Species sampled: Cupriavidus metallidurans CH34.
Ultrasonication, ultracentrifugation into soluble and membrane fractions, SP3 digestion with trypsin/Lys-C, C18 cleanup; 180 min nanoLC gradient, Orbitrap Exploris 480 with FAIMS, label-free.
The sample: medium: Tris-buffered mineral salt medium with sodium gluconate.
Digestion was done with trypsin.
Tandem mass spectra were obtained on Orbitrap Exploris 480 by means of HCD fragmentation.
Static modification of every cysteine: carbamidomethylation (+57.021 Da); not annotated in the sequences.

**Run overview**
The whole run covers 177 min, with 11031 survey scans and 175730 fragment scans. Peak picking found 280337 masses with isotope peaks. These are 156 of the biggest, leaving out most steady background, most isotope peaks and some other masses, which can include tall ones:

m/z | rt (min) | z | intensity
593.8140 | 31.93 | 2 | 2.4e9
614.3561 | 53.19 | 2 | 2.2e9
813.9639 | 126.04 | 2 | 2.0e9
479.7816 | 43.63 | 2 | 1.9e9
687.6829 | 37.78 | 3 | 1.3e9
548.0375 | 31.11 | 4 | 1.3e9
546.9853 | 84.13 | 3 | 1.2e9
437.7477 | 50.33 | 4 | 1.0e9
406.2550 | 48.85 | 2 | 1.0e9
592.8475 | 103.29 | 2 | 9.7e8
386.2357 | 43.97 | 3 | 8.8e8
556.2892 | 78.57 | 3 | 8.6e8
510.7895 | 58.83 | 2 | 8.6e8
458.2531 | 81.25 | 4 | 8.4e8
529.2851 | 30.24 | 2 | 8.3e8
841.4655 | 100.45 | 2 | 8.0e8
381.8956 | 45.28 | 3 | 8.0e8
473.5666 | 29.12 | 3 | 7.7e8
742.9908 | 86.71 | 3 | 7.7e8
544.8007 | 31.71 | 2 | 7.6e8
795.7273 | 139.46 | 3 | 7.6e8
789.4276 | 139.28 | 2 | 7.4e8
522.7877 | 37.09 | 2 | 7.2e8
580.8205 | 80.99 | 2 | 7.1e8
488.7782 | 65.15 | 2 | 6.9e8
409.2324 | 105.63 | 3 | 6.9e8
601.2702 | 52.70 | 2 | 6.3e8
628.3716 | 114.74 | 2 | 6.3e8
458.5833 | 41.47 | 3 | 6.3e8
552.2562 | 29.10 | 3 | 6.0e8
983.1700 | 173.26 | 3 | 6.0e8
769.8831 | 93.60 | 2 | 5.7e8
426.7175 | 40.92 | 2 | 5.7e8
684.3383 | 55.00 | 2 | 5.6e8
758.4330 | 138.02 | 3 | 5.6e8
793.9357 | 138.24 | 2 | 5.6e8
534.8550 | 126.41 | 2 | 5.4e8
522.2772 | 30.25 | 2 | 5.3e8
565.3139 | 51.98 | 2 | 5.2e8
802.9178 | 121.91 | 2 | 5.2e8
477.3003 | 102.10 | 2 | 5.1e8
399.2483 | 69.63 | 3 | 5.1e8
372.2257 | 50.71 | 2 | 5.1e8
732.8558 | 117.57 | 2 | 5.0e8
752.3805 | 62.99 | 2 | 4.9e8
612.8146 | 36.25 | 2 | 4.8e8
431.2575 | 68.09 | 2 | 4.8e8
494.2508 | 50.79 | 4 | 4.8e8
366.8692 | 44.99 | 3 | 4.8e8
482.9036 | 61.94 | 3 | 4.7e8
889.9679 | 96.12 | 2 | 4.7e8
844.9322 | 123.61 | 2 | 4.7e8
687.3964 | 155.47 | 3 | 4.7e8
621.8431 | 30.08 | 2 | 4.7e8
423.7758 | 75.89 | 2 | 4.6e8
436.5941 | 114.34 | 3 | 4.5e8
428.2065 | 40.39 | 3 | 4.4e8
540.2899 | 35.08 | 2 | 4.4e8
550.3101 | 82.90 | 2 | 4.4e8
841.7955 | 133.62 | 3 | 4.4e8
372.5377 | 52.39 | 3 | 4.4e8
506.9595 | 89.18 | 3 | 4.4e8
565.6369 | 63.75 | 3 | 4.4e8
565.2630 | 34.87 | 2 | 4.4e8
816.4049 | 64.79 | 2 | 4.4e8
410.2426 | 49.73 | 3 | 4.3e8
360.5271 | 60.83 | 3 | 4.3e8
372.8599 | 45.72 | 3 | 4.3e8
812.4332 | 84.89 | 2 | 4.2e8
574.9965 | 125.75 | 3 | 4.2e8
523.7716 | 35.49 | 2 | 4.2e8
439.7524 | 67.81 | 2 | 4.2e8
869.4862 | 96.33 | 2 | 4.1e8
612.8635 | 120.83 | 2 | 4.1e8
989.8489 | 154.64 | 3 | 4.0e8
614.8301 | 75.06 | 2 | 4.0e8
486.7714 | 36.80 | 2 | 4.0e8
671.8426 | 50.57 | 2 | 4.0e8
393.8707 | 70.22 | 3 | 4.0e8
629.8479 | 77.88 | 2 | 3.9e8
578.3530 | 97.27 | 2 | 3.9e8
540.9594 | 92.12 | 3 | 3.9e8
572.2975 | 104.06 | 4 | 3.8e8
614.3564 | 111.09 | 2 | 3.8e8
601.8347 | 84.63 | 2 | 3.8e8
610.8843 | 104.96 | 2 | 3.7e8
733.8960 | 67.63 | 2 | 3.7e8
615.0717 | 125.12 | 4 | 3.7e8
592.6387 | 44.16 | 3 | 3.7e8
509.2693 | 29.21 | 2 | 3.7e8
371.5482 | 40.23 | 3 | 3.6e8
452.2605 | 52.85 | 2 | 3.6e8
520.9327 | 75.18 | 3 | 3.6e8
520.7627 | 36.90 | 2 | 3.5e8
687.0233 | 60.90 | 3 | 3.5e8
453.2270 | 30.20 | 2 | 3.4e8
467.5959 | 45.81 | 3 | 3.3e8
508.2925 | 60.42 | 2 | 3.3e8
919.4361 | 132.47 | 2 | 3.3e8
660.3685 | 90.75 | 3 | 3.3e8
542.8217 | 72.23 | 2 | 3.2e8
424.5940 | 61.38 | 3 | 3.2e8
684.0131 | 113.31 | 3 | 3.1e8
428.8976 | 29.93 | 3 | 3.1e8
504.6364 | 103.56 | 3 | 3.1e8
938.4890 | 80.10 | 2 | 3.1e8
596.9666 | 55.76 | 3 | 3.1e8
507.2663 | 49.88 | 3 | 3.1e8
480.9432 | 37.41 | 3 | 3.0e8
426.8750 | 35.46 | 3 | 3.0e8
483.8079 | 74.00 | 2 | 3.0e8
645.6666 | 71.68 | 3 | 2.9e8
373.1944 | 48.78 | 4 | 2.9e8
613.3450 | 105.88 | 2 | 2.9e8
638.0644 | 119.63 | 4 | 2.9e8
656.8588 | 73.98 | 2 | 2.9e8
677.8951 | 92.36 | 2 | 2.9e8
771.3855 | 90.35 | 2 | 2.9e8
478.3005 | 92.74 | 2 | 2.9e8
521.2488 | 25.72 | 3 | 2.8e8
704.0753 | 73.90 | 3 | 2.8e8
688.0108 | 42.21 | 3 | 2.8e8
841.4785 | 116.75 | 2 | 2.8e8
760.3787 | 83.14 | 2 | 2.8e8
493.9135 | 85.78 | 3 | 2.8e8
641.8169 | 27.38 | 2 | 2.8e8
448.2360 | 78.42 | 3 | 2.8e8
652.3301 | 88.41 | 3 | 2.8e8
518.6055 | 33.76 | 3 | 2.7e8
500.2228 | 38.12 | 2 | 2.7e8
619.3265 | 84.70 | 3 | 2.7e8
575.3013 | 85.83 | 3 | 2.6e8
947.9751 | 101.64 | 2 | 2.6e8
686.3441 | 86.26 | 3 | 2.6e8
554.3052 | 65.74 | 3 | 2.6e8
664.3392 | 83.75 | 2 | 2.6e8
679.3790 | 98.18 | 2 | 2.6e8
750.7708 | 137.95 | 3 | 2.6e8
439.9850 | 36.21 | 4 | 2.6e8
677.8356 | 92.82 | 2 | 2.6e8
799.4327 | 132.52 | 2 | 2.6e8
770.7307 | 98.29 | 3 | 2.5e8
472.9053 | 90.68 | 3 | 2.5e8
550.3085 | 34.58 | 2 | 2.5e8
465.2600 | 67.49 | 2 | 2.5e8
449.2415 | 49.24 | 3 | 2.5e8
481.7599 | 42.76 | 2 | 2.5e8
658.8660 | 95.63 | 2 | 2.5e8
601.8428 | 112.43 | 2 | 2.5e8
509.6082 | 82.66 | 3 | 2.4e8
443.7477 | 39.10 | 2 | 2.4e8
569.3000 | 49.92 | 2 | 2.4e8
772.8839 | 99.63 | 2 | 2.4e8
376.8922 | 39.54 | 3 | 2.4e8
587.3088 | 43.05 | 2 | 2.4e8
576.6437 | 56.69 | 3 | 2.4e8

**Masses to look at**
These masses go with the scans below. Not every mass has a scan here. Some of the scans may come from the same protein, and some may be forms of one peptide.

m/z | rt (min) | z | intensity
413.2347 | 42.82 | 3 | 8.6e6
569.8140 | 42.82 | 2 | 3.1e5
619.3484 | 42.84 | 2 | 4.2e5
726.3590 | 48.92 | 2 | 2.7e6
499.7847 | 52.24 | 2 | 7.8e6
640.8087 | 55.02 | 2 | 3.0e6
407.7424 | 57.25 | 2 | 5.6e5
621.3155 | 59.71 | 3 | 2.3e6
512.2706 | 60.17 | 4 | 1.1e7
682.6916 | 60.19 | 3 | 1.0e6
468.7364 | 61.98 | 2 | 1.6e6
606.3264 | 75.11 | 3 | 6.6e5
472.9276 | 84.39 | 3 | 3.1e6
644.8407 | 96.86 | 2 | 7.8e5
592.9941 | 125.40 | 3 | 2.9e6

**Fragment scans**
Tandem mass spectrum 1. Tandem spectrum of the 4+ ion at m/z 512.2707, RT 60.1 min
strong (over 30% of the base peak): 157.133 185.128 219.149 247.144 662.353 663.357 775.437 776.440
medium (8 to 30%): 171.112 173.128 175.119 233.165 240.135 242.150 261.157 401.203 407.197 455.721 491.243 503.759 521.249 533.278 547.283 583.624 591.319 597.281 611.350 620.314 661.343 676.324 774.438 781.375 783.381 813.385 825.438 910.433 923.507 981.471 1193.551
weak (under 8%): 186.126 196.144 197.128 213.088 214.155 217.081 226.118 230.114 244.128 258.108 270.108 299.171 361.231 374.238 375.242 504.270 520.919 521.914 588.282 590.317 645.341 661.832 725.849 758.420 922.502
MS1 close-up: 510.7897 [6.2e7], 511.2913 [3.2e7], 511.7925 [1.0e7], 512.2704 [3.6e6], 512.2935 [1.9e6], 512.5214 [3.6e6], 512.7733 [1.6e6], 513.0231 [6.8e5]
Suggested sequence: LALGLQEKPDAPHEGLSDR
Confidence in the match: 0.99
From: Two component transcriptional regulator, LuxR family (Rmet_4516, Q1LEP5)
Interpreted peaks: 157.133 is a2; 175.119 is y1; 185.128 is b2; 242.150 is internal-ALG; 299.171 is internal-GLQ; 407.197 is y7^2; 455.721 is y8^2; 491.243 is y9^2; 547.283 is y5; 583.624 is y16^3; 597.281 is y11^2; 676.324 is y6; 725.849 is y13^2; 813.385 is y7; 910.433 is y8; 981.471 is y9; 1193.551 is y11

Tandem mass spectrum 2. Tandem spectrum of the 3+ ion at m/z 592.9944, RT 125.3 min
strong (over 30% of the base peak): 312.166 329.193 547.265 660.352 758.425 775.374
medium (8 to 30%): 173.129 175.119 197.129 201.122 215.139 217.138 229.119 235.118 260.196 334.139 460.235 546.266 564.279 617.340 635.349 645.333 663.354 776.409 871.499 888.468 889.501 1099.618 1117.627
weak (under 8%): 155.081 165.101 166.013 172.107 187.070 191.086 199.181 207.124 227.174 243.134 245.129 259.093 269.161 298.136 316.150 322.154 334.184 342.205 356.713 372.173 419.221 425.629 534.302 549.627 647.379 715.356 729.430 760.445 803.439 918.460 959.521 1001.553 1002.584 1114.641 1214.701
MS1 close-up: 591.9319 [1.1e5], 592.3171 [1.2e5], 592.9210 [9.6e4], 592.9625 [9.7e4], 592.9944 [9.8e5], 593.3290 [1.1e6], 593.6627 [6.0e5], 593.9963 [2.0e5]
Suggested sequence: ELSPHVILLDLSMPGR
Confidence in the match: 0.99
From: Two component transcriptional regulator, LuxR family (Rmet_4516, Q1LEP5)
Interpreted peaks: 155.081 is internal-PG; 165.101 is y3^2; 173.129 is internal-LS-CO; 175.119 is y1; 199.181 is internal-IL-CO; 201.122 is internal-LS; 207.124 is internal-PH-CO; 215.139 is a2; 227.174 is internal-IL; 229.119 is internal-LD; 235.118 is internal-PH; 243.134 is b2; 312.166 is y3-NH3; 316.150 is internal-DLS; 322.154 is internal-SPH; 329.193 is y3; 342.205 is internal-LLD; 460.235 is y4; 546.266 is b5-H2O; 547.265 is y5; 564.279 is b5; 635.349 is a6; 645.333 is b6-H2O; 660.352 is y6; 663.354 is b6; 758.425 is b7-H2O; 775.374 is y7; 871.499 is b8-H2O; 888.468 is y8; 889.501 is b8; 1001.553 is y9; 1002.584 is b9; 1099.618 is b10-H2O; 1114.641 is y10; 1117.627 is b10

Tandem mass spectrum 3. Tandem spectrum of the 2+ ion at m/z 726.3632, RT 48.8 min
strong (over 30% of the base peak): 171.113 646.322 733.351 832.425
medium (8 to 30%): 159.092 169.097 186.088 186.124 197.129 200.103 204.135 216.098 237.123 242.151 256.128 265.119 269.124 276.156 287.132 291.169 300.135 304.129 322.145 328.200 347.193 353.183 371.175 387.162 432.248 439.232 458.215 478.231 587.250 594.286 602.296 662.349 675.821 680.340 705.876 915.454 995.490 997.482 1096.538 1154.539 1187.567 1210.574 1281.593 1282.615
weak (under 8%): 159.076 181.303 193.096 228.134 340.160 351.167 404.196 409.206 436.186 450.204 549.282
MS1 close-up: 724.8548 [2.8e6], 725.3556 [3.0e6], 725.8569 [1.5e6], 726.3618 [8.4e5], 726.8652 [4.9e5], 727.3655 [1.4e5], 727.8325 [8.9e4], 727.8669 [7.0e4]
Suggested sequence: VAAGGTYVSPAMAEK
Confidence in the match: 0.99
From: Two component transcriptional regulator, LuxR family (Rmet_4516, Q1LEP5)
Interpreted peaks: 159.076 is internal-GT; 169.097 is internal-PA; 171.113 is b2; 186.088 is internal-AGG; 200.103 is internal-AAG; 216.098 is internal-GGT; 237.123 is internal-TY-CO; 242.151 is b3; 256.128 is internal-SPA; 265.119 is internal-TY; 276.156 is y2; 300.135 is internal-PAM; 347.193 is y3; 371.175 is internal-PAMA; 439.232 is b6-H2O; 478.231 is y4; 602.296 is b7-H2O; 646.322 is y6; 733.351 is y7; 832.425 is y8; 995.490 is y9; 1096.538 is y10; 1210.574 is y12; 1281.593 is y13

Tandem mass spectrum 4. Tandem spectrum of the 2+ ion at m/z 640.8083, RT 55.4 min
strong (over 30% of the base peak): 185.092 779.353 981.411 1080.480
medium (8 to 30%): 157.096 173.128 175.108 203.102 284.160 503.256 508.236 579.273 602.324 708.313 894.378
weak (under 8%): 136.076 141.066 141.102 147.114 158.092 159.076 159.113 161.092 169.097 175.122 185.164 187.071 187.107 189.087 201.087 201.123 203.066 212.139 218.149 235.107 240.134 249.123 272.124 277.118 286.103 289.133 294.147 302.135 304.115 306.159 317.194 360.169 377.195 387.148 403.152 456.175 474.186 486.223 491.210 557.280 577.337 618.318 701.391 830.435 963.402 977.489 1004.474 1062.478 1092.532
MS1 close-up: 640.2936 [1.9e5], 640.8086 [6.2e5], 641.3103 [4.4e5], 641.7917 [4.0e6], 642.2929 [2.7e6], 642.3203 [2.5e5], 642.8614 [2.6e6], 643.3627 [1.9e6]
Suggested sequence: TSDFEVVGEAAR
Confidence in the match: 0.90
From: Two component transcriptional regulator, LuxR family (Rmet_4516, Q1LEP5)
Interpreted peaks: 158.092 is y1-NH3; 161.092 is a2; 175.122 is y1; 189.087 is b2; 286.103 is b3-H2O; 304.115 is b3; 317.194 is y3; 486.223 is y5-NH3; 503.256 is y5; 602.324 is y6; 701.391 is y7; 830.435 is y8; 977.489 is y9; 1092.532 is y10
Probably co-isolated: TTVSDAEAMAMR [z=2] - 203.102 is b2; 306.159 is y2; 377.195 is y3; 508.236 is y4; 579.273 is y5; 708.313 is y6; 779.353 is y7; 894.378 is y8; 981.411 is y9; 1080.480 is y10

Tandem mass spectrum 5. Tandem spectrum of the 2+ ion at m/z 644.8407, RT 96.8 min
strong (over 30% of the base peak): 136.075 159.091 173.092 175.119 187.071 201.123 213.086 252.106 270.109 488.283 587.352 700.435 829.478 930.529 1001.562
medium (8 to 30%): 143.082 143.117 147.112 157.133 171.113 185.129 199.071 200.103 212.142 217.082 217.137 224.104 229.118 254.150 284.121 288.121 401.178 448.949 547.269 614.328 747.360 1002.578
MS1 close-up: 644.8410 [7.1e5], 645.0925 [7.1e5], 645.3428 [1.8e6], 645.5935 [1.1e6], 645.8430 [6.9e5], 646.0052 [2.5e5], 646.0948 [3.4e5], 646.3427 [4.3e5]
Suggested sequence: ESAATELVEALR
Confidence in the match: 0.99
From: Two component transcriptional regulator, LuxR family (Rmet_4516, Q1LEP5)
Interpreted peaks: 175.119 is y1; 199.071 is b2-H2O; 217.082 is b2; 270.109 is b3-H2O; 288.121 is b3; 488.283 is y4; 587.352 is y5; 700.435 is y6; 829.478 is y7; 930.529 is y8; 1001.562 is y9

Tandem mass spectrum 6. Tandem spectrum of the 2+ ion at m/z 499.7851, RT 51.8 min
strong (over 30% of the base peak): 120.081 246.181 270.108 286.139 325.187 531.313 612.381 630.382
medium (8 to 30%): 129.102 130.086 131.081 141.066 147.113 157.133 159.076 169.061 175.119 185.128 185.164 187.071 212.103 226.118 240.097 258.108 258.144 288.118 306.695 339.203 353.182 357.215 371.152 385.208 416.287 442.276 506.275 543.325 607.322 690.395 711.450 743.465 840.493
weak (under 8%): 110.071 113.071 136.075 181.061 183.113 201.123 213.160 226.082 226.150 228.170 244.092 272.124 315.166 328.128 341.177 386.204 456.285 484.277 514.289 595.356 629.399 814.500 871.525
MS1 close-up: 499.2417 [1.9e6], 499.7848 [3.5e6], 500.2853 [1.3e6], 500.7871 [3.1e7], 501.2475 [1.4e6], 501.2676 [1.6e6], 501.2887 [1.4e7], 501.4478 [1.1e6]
Suggested sequence: GTEVPQLVR
Confidence in the match: 0.98
From: Two component transcriptional regulator, LuxR family (Rmet_4516, Q1LEP5)
Interpreted peaks: 131.081 is a2; 141.066 is b2-H2O; 159.076 is b2; 175.119 is y1; 270.108 is b3-H2O; 288.118 is b3; 306.695 is y5^2; 325.187 is internal-VPQ; 339.203 is internal-PQL; 595.356 is y5-NH3; 612.381 is y5; 711.450 is y6; 840.493 is y7

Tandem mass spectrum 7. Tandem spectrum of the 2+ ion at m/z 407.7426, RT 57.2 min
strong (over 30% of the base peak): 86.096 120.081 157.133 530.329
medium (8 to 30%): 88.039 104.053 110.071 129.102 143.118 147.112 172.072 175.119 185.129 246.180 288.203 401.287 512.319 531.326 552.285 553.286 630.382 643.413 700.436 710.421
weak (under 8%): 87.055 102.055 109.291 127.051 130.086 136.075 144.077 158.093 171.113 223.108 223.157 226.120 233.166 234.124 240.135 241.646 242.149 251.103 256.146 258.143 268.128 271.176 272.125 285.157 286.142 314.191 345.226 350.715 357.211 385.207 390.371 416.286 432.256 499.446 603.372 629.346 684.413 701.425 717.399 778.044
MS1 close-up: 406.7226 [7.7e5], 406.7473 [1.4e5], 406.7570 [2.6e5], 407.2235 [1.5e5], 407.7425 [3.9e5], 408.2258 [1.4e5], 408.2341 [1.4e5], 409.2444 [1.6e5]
Suggested sequence: NGLELIR
Confidence in the match: 0.99
From: Two component transcriptional regulator, LuxR family (Rmet_4516, Q1LEP5)
Interpreted peaks: 86.096 is immonium L/I; 87.055 is a1; 102.055 is immonium E; 144.077 is a2; 158.093 is y1-NH3; 172.072 is b2; 175.119 is y1; 268.128 is b3-NH3; 271.176 is y2-NH3; 285.157 is b3; 288.203 is y2; 401.287 is y3; 512.319 is y4-H2O; 530.329 is y4; 643.413 is y5; 700.436 is y6

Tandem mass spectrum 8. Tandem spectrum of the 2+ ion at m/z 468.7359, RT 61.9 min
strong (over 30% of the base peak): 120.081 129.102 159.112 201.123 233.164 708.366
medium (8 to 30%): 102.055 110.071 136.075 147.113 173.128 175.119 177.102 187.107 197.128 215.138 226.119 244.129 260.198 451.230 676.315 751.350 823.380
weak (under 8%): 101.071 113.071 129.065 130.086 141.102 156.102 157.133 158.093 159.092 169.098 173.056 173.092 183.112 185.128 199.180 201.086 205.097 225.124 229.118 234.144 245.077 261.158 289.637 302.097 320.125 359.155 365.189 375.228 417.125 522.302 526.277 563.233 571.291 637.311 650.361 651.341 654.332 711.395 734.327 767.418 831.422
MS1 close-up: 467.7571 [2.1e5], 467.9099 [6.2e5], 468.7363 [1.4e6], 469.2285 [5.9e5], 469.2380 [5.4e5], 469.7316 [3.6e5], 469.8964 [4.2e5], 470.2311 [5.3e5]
Suggested sequence: LFGDEDKL
Confidence in the match: 0.40
From: Two component transcriptional regulator, LuxR family (Rmet_4516, Q1LEP5), if the peptide is right
Interpreted peaks: 102.055 is immonium E; 120.081 is immonium F; 233.164 is a2; 260.198 is y2; 261.158 is b2; 302.097 is internal-GDE; 320.125 is internal-FGD; 375.228 is y3; 417.125 is internal-GDED; 676.315 is y6; 823.380 is y7

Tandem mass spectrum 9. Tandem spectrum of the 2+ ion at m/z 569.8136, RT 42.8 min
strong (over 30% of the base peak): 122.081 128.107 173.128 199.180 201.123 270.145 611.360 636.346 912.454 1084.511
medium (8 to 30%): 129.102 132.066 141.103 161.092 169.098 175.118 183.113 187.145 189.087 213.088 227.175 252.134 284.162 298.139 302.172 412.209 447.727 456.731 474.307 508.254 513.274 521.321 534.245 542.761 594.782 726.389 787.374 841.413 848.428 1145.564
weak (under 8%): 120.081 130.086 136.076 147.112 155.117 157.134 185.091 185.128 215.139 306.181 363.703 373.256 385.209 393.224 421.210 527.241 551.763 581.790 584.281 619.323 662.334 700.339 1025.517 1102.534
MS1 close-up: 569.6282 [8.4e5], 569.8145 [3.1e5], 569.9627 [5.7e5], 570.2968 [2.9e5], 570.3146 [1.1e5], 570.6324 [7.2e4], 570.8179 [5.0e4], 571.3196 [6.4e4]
Suggested sequence: IIADDHTVVR
Confidence in the match: 0.99
From: Two component transcriptional regulator, LuxR family (Rmet_4516, Q1LEP5)
Interpreted peaks: 175.118 is y1; 199.180 is a2; 227.175 is b2; 306.181 is y5^2; 363.703 is y6^2; 373.256 is y3; 412.209 is y7-H2O^2; 421.210 is y7^2; 447.727 is y8-H2O^2; 456.731 is y8^2; 474.307 is y4; 513.274 is y9^2; 611.360 is y5; 726.389 is y6; 841.413 is y7; 912.454 is y8

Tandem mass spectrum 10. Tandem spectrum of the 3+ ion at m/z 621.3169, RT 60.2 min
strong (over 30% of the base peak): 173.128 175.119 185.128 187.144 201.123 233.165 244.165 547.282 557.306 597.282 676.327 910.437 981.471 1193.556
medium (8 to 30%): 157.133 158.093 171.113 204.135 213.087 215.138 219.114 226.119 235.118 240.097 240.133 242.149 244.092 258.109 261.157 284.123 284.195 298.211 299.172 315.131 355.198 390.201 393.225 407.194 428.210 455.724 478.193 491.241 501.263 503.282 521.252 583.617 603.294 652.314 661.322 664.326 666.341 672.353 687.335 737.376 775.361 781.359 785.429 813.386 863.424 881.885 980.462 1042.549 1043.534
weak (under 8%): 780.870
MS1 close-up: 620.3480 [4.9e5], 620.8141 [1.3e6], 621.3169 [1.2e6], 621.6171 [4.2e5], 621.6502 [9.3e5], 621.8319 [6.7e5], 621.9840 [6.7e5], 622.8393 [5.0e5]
Compared with scan 1, the neutral mass is about 184.12 Da lighter. Shared peaks include scan 1's y7, y7^2, y8, y8^2, y9, y9^2, y11 and y11^2.
Suggested sequence: LGLQEKPDAPHEGLSDR
Confidence in the match: 0.99
From: Two component transcriptional regulator, LuxR family (Rmet_4516, Q1LEP5)
Interpreted peaks: 158.093 is y1-NH3; 171.113 is b2; 175.119 is y1; 284.123 is internal-PDA; 284.195 is b3; 299.172 is internal-GLQ; 355.198 is internal-EKP; 407.194 is y7^2; 455.724 is y8^2; 491.241 is y9^2; 547.282 is y5; 597.282 is y11^2; 661.322 is y12^2; 676.327 is y6; 780.870 is y14-H2O^2; 781.359 is y14-NH3^2; 813.386 is y7; 910.437 is y8; 981.471 is y9; 1193.556 is y11

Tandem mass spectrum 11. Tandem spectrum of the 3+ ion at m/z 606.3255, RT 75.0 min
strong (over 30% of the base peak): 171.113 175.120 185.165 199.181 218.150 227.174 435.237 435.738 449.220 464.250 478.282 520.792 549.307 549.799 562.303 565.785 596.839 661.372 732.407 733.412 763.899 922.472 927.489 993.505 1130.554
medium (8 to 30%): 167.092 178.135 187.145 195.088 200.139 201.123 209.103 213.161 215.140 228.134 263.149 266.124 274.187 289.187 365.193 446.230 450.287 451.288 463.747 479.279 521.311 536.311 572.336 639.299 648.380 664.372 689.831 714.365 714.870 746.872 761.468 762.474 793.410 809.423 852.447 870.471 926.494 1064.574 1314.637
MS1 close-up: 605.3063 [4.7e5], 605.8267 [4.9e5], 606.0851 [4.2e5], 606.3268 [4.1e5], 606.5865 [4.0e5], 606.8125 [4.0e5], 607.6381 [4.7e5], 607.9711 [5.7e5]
Suggested sequence: ILVLTM(ox)HAEEQYVVR
Confidence in the match: 0.99
From: Two component transcriptional regulator, LuxR family (Rmet_4516, Q1LEP5)
Interpreted peaks: 175.120 is y1; 199.181 is a2; 227.174 is b2; 274.187 is y2; 536.311 is y4; 565.785 is y9^2; 639.299 is y10^2; 664.372 is y5; 689.831 is y11^2; 793.410 is y6; 852.447 is y14^2; 922.472 is y7; 993.505 is y8; 1130.554 is y9; 1314.637 is y11-CH4SO

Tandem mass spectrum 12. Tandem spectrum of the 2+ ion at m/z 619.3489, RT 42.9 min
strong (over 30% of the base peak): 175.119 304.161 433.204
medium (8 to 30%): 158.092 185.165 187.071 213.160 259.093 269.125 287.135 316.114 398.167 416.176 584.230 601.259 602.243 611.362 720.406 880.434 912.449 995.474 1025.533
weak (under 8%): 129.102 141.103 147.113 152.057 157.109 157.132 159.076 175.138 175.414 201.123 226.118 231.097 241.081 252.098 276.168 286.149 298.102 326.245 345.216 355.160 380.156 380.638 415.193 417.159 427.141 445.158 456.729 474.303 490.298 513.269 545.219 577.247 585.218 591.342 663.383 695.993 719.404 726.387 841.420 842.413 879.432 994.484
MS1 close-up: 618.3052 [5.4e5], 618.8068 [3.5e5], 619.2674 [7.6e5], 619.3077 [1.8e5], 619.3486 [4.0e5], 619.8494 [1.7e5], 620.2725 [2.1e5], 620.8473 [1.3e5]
Relative to scan 9, this peptide measures about 99.07 Da heavier. The two peak together, so the shorter may have broken off the longer in the ion source. The peaks in common include scan 9's y1, y4, y5, y6, y7, y8, y8^2 and y9^2. Moved by the same mass: that scan's b2 to 326.245 (b3 here).
Suggested sequence: VIIADDHTVVR
Confidence in the match: 0.99
From: Two component transcriptional regulator, LuxR family (Rmet_4516, Q1LEP5)
Interpreted peaks: 157.109 is y1-H2O; 158.092 is y1-NH3; 175.119 is y1; 185.165 is a2; 213.160 is b2; 326.245 is b3; 456.729 is y8^2; 474.303 is y4; 513.269 is y9^2; 611.362 is y5; 726.387 is y6; 841.420 is y7; 912.449 is y8; 1025.533 is y9
Probably co-isolated: GALDCGATTITR [z=2] - 276.168 is y2; 490.298 is y4; 591.342 is y5; 719.404 is y7; 879.432 is y8

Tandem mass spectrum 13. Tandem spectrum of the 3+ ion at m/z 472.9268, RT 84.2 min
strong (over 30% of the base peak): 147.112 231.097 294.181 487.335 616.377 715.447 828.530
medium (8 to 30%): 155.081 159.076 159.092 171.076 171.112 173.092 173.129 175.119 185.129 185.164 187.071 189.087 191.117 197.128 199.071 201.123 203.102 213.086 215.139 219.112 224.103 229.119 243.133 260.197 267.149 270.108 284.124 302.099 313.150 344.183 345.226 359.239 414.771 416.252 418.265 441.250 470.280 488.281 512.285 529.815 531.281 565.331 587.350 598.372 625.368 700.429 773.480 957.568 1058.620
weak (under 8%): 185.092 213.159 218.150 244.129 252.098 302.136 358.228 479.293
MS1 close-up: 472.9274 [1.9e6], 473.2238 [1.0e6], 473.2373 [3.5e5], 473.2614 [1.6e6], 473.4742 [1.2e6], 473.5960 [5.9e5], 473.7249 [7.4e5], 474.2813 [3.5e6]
Relative to scan 5, this peptide measures about 128.09 Da heavier. Shifted by that mass: scan 5's y4 to 616.377 (y5 here), y5 to 715.447 (y6 here), y6 to 828.530 (y7 here), y7 to 957.568 (y8 here), y8 to 1058.620 (y9 here).
Suggested sequence: ESAATELVEALRK
Confidence in the match: 0.99
From: Two component transcriptional regulator, LuxR family (Rmet_4516, Q1LEP5)
Interpreted peaks: 147.112 is y1; 189.087 is a2; 199.071 is b2-H2O; 244.129 is internal-AAT; 270.108 is b3-H2O; 284.124 is internal-ATE-H2O; 302.136 is internal-ATE; 344.183 is internal-TEL; 358.228 is y6^2; 414.771 is y7^2; 470.280 is y8-H2O^2; 479.293 is y8^2; 487.335 is y4; 529.815 is y9^2; 565.331 is y10^2; 598.372 is y5-H2O; 616.377 is y5; 715.447 is y6; 828.530 is y7; 957.568 is y8; 1058.620 is y9

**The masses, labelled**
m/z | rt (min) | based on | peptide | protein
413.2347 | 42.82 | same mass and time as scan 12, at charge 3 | VIIADDHTVVR | Two component transcriptional regulator, LuxR family (Q1LEP5)
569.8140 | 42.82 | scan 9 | IIADDHTVVR | Two component transcriptional regulator, LuxR family (Q1LEP5)
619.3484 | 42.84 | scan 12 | VIIADDHTVVR | Two component transcriptional regulator, LuxR family (Q1LEP5)
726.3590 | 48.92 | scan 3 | VAAGGTYVSPAMAEK | Two component transcriptional regulator, LuxR family (Q1LEP5)
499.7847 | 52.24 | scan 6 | GTEVPQLVR | Two component transcriptional regulator, LuxR family (Q1LEP5)
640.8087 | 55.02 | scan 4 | TSDFEVVGEAAR | Two component transcriptional regulator, LuxR family (Q1LEP5)
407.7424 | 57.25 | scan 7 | NGLELIR | Two component transcriptional regulator, LuxR family (Q1LEP5)
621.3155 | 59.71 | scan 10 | LGLQEKPDAPHEGLSDR | Two component transcriptional regulator, LuxR family (Q1LEP5)
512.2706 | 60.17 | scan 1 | LALGLQEKPDAPHEGLSDR | Two component transcriptional regulator, LuxR family (Q1LEP5)
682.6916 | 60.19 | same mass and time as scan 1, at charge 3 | LALGLQEKPDAPHEGLSDR | Two component transcriptional regulator, LuxR family (Q1LEP5)
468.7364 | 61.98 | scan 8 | LFGDEDKL (only a guess) | Two component transcriptional regulator, LuxR family (Q1LEP5), if the peptide is right
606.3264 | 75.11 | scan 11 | ILVLTM(ox)HAEEQYVVR | Two component transcriptional regulator, LuxR family (Q1LEP5)
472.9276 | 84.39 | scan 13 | ESAATELVEALRK | Two component transcriptional regulator, LuxR family (Q1LEP5)
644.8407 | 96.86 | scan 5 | ESAATELVEALR | Two component transcriptional regulator, LuxR family (Q1LEP5)
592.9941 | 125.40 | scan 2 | ELSPHVILLDLSMPGR | Two component transcriptional regulator, LuxR family (Q1LEP5)

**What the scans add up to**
- Scans 1, 2, 3, 4, 5, 6, 7, 9, 10, 11, 12 and 13: 12 peptides of Two component transcriptional regulator, LuxR family (Rmet_4516, Q1LEP5). These scans cover residues 4-14, 24-67, 78-92 and 105-151 of its 214 residues. Scan 8 may belong here too.